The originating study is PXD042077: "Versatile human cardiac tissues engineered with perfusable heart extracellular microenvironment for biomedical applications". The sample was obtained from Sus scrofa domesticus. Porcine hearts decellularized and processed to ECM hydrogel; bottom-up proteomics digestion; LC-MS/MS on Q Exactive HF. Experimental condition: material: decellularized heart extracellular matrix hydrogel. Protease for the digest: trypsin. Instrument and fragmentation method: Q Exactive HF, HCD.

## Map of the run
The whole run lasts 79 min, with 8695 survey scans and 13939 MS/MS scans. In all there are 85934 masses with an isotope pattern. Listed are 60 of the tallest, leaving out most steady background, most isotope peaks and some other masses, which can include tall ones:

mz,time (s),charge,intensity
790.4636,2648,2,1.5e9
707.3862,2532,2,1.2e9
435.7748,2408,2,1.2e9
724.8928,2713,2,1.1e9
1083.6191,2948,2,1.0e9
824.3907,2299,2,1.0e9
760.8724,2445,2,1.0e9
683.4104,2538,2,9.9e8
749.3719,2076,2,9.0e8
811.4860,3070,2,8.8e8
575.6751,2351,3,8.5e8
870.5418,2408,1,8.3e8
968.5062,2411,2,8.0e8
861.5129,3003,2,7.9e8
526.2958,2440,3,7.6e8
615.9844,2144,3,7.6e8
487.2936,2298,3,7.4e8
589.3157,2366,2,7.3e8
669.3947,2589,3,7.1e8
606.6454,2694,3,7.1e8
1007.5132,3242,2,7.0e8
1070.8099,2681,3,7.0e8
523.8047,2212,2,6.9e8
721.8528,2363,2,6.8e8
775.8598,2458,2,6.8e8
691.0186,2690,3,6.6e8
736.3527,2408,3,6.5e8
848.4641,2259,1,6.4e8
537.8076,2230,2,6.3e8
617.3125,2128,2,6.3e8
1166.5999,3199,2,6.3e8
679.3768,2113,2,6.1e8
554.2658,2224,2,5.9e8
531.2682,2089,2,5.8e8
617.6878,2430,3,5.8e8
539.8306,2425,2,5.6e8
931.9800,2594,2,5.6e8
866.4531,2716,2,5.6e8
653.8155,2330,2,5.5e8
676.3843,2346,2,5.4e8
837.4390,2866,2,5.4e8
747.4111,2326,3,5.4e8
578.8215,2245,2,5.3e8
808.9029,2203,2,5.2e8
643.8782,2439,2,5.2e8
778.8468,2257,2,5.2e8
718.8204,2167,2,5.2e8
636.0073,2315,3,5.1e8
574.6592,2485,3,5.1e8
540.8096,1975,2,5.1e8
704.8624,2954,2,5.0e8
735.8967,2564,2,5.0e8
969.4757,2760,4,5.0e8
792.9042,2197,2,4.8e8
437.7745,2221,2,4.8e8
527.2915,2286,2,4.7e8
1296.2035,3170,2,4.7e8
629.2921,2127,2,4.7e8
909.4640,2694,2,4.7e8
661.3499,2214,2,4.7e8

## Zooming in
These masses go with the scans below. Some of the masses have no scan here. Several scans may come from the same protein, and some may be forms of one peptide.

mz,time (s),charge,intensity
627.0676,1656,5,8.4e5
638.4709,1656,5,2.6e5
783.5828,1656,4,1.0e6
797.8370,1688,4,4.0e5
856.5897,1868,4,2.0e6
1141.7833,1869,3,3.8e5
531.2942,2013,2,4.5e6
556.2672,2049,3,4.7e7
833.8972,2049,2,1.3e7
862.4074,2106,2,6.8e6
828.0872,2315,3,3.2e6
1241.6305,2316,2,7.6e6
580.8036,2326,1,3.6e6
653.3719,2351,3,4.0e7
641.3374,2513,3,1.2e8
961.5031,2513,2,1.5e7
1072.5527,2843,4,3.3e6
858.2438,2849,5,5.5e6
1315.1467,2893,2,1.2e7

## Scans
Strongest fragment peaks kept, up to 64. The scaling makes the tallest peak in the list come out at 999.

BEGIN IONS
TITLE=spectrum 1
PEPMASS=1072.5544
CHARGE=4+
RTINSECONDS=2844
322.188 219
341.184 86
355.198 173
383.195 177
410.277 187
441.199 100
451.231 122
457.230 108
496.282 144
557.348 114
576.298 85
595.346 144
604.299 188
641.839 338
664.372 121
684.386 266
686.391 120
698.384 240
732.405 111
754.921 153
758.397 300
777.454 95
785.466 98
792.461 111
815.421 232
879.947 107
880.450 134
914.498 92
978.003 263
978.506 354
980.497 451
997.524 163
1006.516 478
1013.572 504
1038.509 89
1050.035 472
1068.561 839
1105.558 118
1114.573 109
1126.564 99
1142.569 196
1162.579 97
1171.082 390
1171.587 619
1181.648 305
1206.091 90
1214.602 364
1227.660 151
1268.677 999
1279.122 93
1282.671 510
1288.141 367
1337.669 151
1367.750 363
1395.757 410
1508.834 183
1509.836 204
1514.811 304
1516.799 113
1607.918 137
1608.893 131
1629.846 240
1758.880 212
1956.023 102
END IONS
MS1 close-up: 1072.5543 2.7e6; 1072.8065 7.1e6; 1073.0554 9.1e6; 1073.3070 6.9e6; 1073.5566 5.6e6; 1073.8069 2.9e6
Best hit: unknown

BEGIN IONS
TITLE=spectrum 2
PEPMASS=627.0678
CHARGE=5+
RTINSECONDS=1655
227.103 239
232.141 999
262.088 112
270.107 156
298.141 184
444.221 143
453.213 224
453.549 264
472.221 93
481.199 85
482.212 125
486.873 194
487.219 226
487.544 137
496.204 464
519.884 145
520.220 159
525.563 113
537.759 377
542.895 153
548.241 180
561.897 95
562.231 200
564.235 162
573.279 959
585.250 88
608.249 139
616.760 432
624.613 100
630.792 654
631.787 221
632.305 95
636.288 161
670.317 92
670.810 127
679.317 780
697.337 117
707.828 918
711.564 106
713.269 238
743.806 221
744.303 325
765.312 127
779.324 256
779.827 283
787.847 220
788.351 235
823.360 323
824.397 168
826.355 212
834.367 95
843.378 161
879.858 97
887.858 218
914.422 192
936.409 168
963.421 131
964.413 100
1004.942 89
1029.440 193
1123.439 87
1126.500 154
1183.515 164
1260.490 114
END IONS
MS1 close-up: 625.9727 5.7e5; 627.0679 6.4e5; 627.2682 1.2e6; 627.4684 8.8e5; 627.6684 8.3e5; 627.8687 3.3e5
Best hit: C[+57.0215]EHSQALHC[+57.0215]HPEAC[+57.0215]GPDATC[+57.0215]VNRPDGR
Estimated confidence: 0.99
From: Basement membrane-specific heparan sulfate proteoglycan core protein (A0A481BCW8)
Matched peaks: y2 (232.141); y4 (444.221); y9 2+ (537.759); y10 2+ (573.279); y11 2+ (630.792); y12 2+ (679.317); y12 3+ (453.213); y13 2+ (707.828); y13 3+ (472.221); y14 2+ (787.847); y14 3+ (525.563); y15 2+ (823.360); y17 2+ (936.409); y17 3+ (624.613); y18 2+ (1004.942); b6 (713.269); b7 (826.355); b8 (963.421); b8 2+ (482.212); b9 (1123.439); b9 2+ (562.231); b10 (1260.490); b12 2+ (743.806); b12 3+ (496.204); b13 2+ (779.324); b13 3+ (519.884); b15 2+ (887.858); y6-NH3 (697.337); y12-H2O 2+ (670.317); y12-NH3 2+ (670.810); a2 (262.088); int(PE) (227.103); int(GPD) (270.107); int(PEA) (298.141); int(LHC[+57.0215]H) (548.241); y12 3+ iso1 (453.549); b13 3+ iso1 (520.220); b12 2+ iso1 (744.303); b13 2+ iso1 (779.827); y14 2+ iso1 (788.351)

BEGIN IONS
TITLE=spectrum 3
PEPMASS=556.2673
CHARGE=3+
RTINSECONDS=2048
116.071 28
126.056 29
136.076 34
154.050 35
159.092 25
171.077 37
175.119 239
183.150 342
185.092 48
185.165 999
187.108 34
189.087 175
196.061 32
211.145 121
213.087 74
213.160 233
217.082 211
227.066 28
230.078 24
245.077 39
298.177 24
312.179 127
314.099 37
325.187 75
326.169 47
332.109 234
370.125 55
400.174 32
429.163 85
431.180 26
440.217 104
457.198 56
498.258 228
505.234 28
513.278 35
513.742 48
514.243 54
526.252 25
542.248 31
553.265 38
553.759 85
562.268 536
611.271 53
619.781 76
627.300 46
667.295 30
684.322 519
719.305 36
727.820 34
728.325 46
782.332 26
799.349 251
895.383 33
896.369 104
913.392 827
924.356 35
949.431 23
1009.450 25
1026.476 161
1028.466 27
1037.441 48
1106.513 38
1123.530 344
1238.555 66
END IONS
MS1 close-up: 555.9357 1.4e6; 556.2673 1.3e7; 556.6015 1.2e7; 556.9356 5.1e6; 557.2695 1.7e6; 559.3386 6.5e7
Best hit: LVSEDPINDGEWHR
Estimated confidence: 0.99
From: Basement membrane-specific heparan sulfate proteoglycan core protein (A0A481BCW8)
Matched peaks: y1 (175.119); y2 (312.179); y3 (498.258); y4 (627.300); y5 (684.322); y6 (799.349); y6 2+ (400.174); y7 (913.392); y7 2+ (457.198); y8 (1026.476); y8 2+ (513.742); y9 (1123.530); y9 2+ (562.268); y10 (1238.555); y10 2+ (619.781); y12 2+ (727.820); b2 (213.160); y5-NH3 (667.295); y7-H2O (895.383); y7-NH3 (896.369); y8-NH3 (1009.450); y8-NH3 2+ (505.234); y9-H2O 2+ (553.265); y9-NH3 2+ (553.759); y10-NH3 2+ (611.271); y12-NH3 2+ (719.305); b5-H2O (526.252); a2 (185.165); int(PI-CO) (183.150); int(DP-CO) (185.092); int(VS) (187.108); int(SE-CO) (189.087); int(PI) (211.145); int(DP) (213.087); int(SE) (217.082); int(ED-H2O) (227.066); int(ND) (230.078); int(ED) (245.077); int(SED-H2O) (314.099); int(PIN) (325.187); int(DPI) (326.169); int(SED) (332.109); int(SEDP) (429.163); int(VSED) (431.180); int(DPIN) (440.217); immonium W (159.092); y8 2+ iso1 (514.243); y12 2+ iso1 (728.325)

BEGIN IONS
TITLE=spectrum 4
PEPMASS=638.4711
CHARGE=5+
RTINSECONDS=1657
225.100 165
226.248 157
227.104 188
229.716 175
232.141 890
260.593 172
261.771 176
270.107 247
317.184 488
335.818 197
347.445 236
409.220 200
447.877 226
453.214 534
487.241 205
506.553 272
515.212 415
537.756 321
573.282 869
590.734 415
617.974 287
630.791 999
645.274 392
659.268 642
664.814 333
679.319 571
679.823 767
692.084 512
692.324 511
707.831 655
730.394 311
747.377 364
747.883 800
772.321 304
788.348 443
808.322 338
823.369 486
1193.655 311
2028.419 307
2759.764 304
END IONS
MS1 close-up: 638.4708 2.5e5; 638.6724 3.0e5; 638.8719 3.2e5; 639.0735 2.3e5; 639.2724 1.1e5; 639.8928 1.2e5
Best hit: C[+57.0215]EH[+57.0215]SQALHC[+57.0215]HPEAC[+57.0215]GPDATC[+57.0215]VNRPDGR
Estimated confidence: 0.10
Other possibilities: C[+57.0215]EHSQALH[+57.0215]C[+57.0215]HPEAC[+57.0215]GPDATC[+57.0215]VNRPDGR 0.10; C[+57.0215]EHSQALHC[+57.0215]H[+57.0215]PEAC[+57.0215]GPDATC[+57.0215]VNRPDGR 0.05; [+57.0215]-C[+57.0215]EHSQALHC[+57.0215]HPEAC[+57.0215]GPDATC[+57.0215]VNRPDGR 0.05
From: Basement membrane-specific heparan sulfate proteoglycan core protein (A0A481BCW8), if the peptide is right
Matched peaks (first sequence): y2 (232.141); y8 2+ (487.241); y9 2+ (537.756); y10 2+ (573.282); y11 2+ (630.791); y12 2+ (679.319); y12 3+ (453.214); y13 2+ (707.831); y15 2+ (823.369); b9 2+ (590.734); b10 2+ (659.268); b12 2+ (772.321); b12 3+ (515.212); int(PE) (227.104); y12 2+ iso1 (679.823)

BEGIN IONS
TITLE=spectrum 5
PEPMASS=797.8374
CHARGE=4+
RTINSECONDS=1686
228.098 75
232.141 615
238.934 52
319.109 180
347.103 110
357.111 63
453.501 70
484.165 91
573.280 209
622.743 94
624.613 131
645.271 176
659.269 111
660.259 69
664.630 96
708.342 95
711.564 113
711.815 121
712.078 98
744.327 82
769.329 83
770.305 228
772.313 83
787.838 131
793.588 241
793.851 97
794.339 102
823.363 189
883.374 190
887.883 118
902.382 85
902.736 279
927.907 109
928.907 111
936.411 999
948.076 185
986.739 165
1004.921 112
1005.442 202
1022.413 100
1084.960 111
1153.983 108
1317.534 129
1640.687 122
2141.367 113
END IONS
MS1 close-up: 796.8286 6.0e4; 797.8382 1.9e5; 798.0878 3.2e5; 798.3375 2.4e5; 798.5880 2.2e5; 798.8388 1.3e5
Best hit: [+57.0215]-C[+57.0215]EHSQALHC[+57.0215]HPEAC[+57.0215]GPDATC[+57.0215]VNRPDGR
Estimated confidence: 0.35
From: Basement membrane-specific heparan sulfate proteoglycan core protein (A0A481BCW8), if the peptide is right
Matched peaks: y2 (232.141); y10 2+ (573.280); y14 2+ (787.838); y15 2+ (823.363); y16 2+ (887.883); y17 2+ (936.411); y17 3+ (624.613); y19 2+ (1084.960); y20 3+ (769.329); b2 (347.103); b3 (484.165); b7 (883.374); b10 (1317.534); b10 2+ (659.269); b12 2+ (772.313); b17 2+ (1022.413); b24 3+ (948.076); y17-NH3 2+ (927.907); a2 (319.109); precursor-NH3 4+ (793.588)

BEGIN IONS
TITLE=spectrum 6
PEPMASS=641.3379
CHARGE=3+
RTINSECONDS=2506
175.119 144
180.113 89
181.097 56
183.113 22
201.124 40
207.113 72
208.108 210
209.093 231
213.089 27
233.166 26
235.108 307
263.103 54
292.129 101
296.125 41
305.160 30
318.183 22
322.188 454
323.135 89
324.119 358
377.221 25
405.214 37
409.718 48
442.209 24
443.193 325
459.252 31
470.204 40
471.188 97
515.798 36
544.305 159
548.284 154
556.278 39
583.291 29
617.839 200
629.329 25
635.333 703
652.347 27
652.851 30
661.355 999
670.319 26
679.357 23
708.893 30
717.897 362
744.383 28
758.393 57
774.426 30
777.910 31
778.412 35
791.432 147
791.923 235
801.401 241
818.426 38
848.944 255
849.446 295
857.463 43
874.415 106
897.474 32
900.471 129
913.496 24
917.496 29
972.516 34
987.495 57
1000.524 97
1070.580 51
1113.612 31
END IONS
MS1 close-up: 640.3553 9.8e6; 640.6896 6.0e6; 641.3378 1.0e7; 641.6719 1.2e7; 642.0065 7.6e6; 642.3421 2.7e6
Best hit: QPDFISFGLVGGRPEFR
Estimated confidence: 0.99
From: Basement membrane-specific heparan sulfate proteoglycan core protein (A0A481BCW8)
Matched peaks: y1 (175.119); y2 (322.188); y4 (548.284); y7 (818.426); y7 2+ (409.718); y8 (917.496); y8 2+ (459.252); y9 2+ (515.798); y10 2+ (544.305); y11 2+ (617.839); y12 2+ (661.355); y13 2+ (717.897); y14 2+ (791.432); y15 2+ (848.944); y16 2+ (897.474); y2-NH3 (305.160); y6-NH3 (744.383); y7-NH3 (801.401); y8-NH3 (900.471); y10-NH3 (1070.580); y12-H2O 2+ (652.347); y13-H2O 2+ (708.893); b2-H2O (208.108); b2-NH3 (209.093); b3-H2O (323.135); b3-NH3 (324.119); b4-H2O (470.204); b4-NH3 (471.188); b5-H2O (583.291); b6-H2O (670.319); b8-H2O (874.415); b9-H2O (987.495); precursor-H2O 3+ (635.333); int(IS-H2O) (183.113); int(IS) (201.124); int(SF-CO) (207.113); int(PD) (213.089); int(SF) (235.108); int(DF) (263.103); int(SFG) (292.129); int(FGL) (318.183); int(ISFG) (405.214); y12-H2O 2+ iso1 (652.851); y15 2+ iso1 (849.446)

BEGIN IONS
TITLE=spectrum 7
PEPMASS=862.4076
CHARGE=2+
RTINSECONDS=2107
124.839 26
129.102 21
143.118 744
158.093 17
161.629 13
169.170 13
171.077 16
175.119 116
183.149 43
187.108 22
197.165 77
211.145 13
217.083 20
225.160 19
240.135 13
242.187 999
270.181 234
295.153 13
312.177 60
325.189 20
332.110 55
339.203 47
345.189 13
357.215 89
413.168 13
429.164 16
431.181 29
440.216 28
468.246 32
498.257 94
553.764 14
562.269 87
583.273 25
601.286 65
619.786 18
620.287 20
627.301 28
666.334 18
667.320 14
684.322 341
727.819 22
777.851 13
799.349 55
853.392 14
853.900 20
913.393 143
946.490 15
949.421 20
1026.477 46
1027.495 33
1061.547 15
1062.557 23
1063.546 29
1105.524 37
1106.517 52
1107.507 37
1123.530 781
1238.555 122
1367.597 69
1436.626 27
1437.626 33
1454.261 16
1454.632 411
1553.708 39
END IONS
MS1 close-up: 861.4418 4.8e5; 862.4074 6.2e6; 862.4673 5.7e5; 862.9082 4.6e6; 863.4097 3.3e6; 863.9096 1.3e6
Compared with scan 3, this peptide measures about 57.02 Da heavier. Shared peaks include scan 3's y6, y7, y8, y9, y9 2+, y10, y10 2+ and y12 2+. Moved by the same mass: that scan's b2 to 270.181.
Best hit: [+57.0215]-LVSEDPINDGEWHR
Estimated confidence: 0.70
From: Basement membrane-specific heparan sulfate proteoglycan core protein (A0A481BCW8), if the peptide is right
Matched peaks: y1 (175.119); y2 (312.177); y3 (498.257); y4 (627.301); y5 (684.322); y6 (799.349); y7 (913.393); y8 (1026.477); y9 (1123.530); y9 2+ (562.269); y10 (1238.555); y10 2+ (619.786); y11 (1367.597); y12 (1454.632); y12 2+ (727.819); y13 (1553.708); b2 (270.181); b3 (357.215); b5 (601.286); y1-NH3 (158.093); y2-NH3 (295.153); y9-H2O (1105.524); y12-H2O (1436.626); b3-H2O (339.203); b4-H2O (468.246); b5-H2O (583.273); a1 (143.118); a2 (242.187); precursor-NH3 2+ (853.900); int(PI-CO) (183.149); int(VS) (187.108); int(PI) (211.145); int(SE) (217.083); int(PIN) (325.189); int(SED) (332.110); int(SEDP) (429.164); int(VSED) (431.181); int(DPIN) (440.216); y10 2+ iso1 (620.287); y12-H2O iso1 (1437.626)

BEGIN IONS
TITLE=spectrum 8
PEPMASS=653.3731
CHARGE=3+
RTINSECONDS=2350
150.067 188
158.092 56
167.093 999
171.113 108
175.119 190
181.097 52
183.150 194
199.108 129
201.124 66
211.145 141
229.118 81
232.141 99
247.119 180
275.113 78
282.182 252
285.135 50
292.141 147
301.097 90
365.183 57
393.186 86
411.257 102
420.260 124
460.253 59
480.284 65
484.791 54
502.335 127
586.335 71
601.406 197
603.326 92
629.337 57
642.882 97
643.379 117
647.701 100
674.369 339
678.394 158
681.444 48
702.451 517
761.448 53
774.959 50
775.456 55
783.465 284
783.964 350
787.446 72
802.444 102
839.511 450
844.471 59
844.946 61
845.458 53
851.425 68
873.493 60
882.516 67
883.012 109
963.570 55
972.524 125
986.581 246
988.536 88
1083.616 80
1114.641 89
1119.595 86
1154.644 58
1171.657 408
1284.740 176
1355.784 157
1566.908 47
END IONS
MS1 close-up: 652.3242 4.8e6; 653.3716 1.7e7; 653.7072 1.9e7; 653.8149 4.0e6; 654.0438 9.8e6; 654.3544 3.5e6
Best hit: H[+57.0215]PTPLALGQFHTVTLLR
Estimated confidence: 0.75
Other possibilities: [+57.0215]-HPTPLALGQFHTVTLLR 0.15
From: Basement membrane-specific heparan sulfate proteoglycan core protein (A0A481BCW8)
Matched peaks (first sequence): y1 (175.119); y4 (502.335); y5 (601.406); y6 (702.451); y7 (839.511); y7 2+ (420.260); y8 (986.581); y9 (1114.641); y10 (1171.657); y10 2+ (586.335); y11 (1284.740); y11 2+ (642.882); y12 (1355.784); y12 2+ (678.394); y14 2+ (783.465); y16 2+ (882.516); b2 (292.141); b3 (393.186); b5 (603.326); b6 (674.369); b7 (787.446); b8 (844.471); b9 (972.524); b10 (1119.595); y1-NH3 (158.092); y7-H2O 2+ (411.257); y8-H2O 2+ (484.791); y10-NH3 (1154.644); y14-NH3 2+ (774.959); a1 (167.093); precursor-NH3 3+ (647.701); int(LG) (171.113); int(PT-H2O) (181.097); int(PL-CO) (183.150); int(PT) (199.108); int(TV) (201.124); int(PL) (211.145); int(PLA) (282.182); int(FH) (285.135); int(PTPLA) (480.284); y11 2+ iso1 (643.379); y14-NH3 2+ iso1 (775.456); y14 2+ iso1 (783.964); y16 2+ iso1 (883.012)

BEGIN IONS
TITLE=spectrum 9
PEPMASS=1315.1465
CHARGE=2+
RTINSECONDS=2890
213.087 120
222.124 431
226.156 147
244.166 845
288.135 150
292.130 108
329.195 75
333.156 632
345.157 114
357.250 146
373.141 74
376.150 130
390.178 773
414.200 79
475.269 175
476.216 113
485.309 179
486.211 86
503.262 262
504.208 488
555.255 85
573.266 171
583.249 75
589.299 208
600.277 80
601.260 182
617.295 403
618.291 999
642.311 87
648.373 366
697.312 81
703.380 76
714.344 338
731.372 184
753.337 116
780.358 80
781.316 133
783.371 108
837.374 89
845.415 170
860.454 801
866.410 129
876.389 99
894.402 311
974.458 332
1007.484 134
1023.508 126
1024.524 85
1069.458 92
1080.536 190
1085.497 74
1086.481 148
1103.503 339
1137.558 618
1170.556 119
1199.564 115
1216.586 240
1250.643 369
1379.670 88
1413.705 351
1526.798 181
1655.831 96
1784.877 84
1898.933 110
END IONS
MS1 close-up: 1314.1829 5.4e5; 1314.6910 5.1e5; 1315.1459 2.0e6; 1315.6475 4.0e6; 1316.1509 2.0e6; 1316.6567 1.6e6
Best hit: [+57.0215]-FQGLDLNEELYLGGYPDYGAIPK
Estimated confidence: 0.60
From: Basement membrane-specific heparan sulfate proteoglycan core protein (A0A481BCW8), if the peptide is right
Matched peaks: y2 (244.166); y3 (357.250); y5 (485.309); y6 (648.373); y8 (860.454); y9 (1023.508); y10 (1080.536); y11 (1137.558); y12 (1250.643); y13 (1413.705); y14 (1526.798); y15 (1655.831); y16 (1784.877); y17 (1898.933); b2 (333.156); b3 (390.178); b4 (503.262); b5 (618.291); b6 (731.372); b7 (845.415); b8 (974.458); b9 (1103.503); b10 (1216.586); y2-H2O (226.156); b5-H2O (600.277); b5-NH3 (601.260); b6-NH3 (714.344); b9-H2O (1085.497); b9-NH3 (1086.481); b10-NH3 (1199.564); a4 (475.269); a6 (703.380); int(PD) (213.087); int(YGA) (292.130); int(YPD) (376.150); int(QGLD) (414.200); int(PDYGA) (504.208); int(PDYGAI) (617.295)

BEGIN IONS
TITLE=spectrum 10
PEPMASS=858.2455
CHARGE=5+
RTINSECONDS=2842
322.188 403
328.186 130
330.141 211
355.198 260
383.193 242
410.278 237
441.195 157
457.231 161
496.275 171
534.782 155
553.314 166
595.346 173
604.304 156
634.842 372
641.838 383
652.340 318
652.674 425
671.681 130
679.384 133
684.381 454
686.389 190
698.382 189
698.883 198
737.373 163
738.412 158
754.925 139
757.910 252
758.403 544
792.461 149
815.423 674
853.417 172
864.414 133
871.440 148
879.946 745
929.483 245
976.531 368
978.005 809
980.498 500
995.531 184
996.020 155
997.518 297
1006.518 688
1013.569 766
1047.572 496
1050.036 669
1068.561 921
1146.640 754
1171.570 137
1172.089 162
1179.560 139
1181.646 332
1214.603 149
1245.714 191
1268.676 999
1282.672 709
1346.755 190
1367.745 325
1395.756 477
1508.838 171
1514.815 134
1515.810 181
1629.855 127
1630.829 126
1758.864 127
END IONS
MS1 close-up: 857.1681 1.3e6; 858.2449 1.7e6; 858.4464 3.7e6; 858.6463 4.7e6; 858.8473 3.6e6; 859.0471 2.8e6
Best hit: no confident match

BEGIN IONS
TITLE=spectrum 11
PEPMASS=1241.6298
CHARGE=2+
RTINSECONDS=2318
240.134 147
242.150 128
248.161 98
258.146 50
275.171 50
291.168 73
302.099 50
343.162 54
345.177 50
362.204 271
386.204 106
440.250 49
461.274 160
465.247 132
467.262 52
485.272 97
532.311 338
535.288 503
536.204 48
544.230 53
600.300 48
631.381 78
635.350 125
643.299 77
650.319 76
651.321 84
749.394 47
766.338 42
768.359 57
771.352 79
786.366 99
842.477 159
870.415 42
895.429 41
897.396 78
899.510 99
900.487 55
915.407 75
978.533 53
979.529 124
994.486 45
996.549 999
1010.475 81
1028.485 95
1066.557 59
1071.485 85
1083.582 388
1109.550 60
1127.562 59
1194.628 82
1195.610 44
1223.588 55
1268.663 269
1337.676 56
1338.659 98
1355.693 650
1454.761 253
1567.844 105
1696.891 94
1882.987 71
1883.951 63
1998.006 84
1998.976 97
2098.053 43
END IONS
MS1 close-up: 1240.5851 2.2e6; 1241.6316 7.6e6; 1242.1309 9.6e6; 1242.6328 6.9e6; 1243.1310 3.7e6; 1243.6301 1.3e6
Best hit: GSIQVDGEELVSGQSPGPNVAVNTK
Estimated confidence: 0.99
From: Basement membrane-specific heparan sulfate proteoglycan core protein (A0A481BCW8)
Matched peaks: y2 (248.161); y3 (362.204); y4 (461.274); y5 (532.311); y6 (631.381); y8 (842.477); y10 (996.549); y11 (1083.582); y13 (1268.663); y14 (1355.693); y15 (1454.761); y16 (1567.844); y17 (1696.891); b3 (258.146); b4 (386.204); b5 (485.272); b6 (600.300); b8 (786.366); b9 (915.407); b10 (1028.485); b11 (1127.562); y3-NH3 (345.177); y10-H2O (978.533); y10-NH3 (979.529); y11-NH3 (1066.557); y14-H2O (1337.676); y14-NH3 (1338.659); b3-H2O (240.134); b5-H2O (467.262); b8-H2O (768.359); b9-H2O (897.396); b10-H2O (1010.475); b11-H2O (1109.550); int(IQ) (242.150); int(DGE) (302.099); int(QVD) (343.162); int(PGPNV) (465.247)

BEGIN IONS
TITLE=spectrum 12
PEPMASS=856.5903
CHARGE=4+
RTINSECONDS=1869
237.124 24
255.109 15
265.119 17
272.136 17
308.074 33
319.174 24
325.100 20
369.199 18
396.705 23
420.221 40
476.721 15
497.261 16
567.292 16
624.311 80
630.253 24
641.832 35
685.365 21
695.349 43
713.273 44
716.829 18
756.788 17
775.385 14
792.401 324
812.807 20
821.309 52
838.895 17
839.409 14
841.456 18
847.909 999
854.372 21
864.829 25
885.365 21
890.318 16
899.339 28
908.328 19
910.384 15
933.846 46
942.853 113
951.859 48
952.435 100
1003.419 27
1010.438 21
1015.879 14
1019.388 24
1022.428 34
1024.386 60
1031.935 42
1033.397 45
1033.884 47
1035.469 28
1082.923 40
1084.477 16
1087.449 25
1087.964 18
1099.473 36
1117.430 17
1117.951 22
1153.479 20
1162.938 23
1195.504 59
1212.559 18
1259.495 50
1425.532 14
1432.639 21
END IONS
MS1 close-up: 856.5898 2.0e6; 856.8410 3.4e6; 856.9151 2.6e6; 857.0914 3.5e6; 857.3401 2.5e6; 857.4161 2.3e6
Best hit: DRPC[+57.0215]QNGGHC[+57.0215]QDSESSSYVC[+57.0215]M[+15.9949]C[+57.0215]PAGFTGSR
Estimated confidence: 0.99
From: Basement membrane-specific heparan sulfate proteoglycan core protein (A0A481BCW8)
Matched peaks: y3 (319.174); y4 (420.221); y5 (567.292); y6 (624.311); y7 (695.349); y8 (792.401); y8 2+ (396.705); y9 (952.435); y9 2+ (476.721); y10 (1099.473); y11 (1259.495); y11 2+ (630.253); b2 (272.136); b8 (885.365); b9 (1022.428); b12 (1425.532); b12 2+ (713.273); b13 2+ (756.788); b14 2+ (821.309); b15 2+ (864.829); b17 2+ (951.859); b18 2+ (1033.397); b19 2+ (1082.923); b20 2+ (1162.938); y8-NH3 (775.385); y10-CH4SO (1035.469); y11-CH4SO (1195.504); b2-NH3 (255.109); b14-NH3 2+ (812.807); b16-H2O 2+ (899.339); b17-H2O 2+ (942.853); b18-H2O 2+ (1024.386); int(C[+57.0215]M[+15.9949]) (308.074)

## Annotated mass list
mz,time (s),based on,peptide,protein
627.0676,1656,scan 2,C[+57.0215]EHSQALHC[+57.0215]HPEAC[+57.0215]GPDATC[+57.0215]VNRPDGR,Basement membrane-specific heparan sulfate proteoglycan core protein (A0A481BCW8)
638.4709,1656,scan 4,C[+57.0215]EH[+57.0215]SQALHC[+57.0215]HPEAC[+57.0215]GPDATC[+57.0215]VNRPDGR (only a guess),"Basement membrane-specific heparan sulfate proteoglycan core protein (A0A481BCW8), if the peptide is right"
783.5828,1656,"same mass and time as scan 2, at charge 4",C[+57.0215]EHSQALHC[+57.0215]HPEAC[+57.0215]GPDATC[+57.0215]VNRPDGR,Basement membrane-specific heparan sulfate proteoglycan core protein (A0A481BCW8)
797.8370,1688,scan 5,[+57.0215]-C[+57.0215]EHSQALHC[+57.0215]HPEAC[+57.0215]GPDATC[+57.0215]VNRPDGR (only a guess),"Basement membrane-specific heparan sulfate proteoglycan core protein (A0A481BCW8), if the peptide is right"
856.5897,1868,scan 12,DRPC[+57.0215]QNGGHC[+57.0215]QDSESSSYVC[+57.0215]M[+15.9949]C[+57.0215]PAGFTGSR,Basement membrane-specific heparan sulfate proteoglycan core protein (A0A481BCW8)
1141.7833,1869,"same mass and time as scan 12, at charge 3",DRPC[+57.0215]QNGGHC[+57.0215]QDSESSSYVC[+57.0215]M[+15.9949]C[+57.0215]PAGFTGSR,Basement membrane-specific heparan sulfate proteoglycan core protein (A0A481BCW8)
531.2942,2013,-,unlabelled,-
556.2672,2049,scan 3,LVSEDPINDGEWHR,Basement membrane-specific heparan sulfate proteoglycan core protein (A0A481BCW8)
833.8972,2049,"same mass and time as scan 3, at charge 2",LVSEDPINDGEWHR,Basement membrane-specific heparan sulfate proteoglycan core protein (A0A481BCW8)
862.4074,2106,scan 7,[+57.0215]-LVSEDPINDGEWHR (uncertain),"Basement membrane-specific heparan sulfate proteoglycan core protein (A0A481BCW8), if the peptide is right"
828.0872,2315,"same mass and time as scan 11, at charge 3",GSIQVDGEELVSGQSPGPNVAVNTK,Basement membrane-specific heparan sulfate proteoglycan core protein (A0A481BCW8)
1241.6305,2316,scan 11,GSIQVDGEELVSGQSPGPNVAVNTK,Basement membrane-specific heparan sulfate proteoglycan core protein (A0A481BCW8)
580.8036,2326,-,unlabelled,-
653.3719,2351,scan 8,H[+57.0215]PTPLALGQFHTVTLLR (site uncertain),Basement membrane-specific heparan sulfate proteoglycan core protein (A0A481BCW8)
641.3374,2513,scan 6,QPDFISFGLVGGRPEFR,Basement membrane-specific heparan sulfate proteoglycan core protein (A0A481BCW8)
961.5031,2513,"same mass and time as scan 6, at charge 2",QPDFISFGLVGGRPEFR,Basement membrane-specific heparan sulfate proteoglycan core protein (A0A481BCW8)
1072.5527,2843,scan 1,unlabelled,-
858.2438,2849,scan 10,unlabelled,-
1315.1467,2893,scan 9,[+57.0215]-FQGLDLNEELYLGGYPDYGAIPK (uncertain),"Basement membrane-specific heparan sulfate proteoglycan core protein (A0A481BCW8), if the peptide is right"

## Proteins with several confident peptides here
- Scans 2, 3, 6, 8, 11 and 12: 6 peptides of Basement membrane-specific heparan sulfate proteoglycan core protein (A0A481BCW8). These scans cover residues 3732-3748, 3760-3776, 3862-3918, 4294-4307 and 4317-4341 of its 4403 residues. Scans 4, 5, 7 and 9 may belong here too.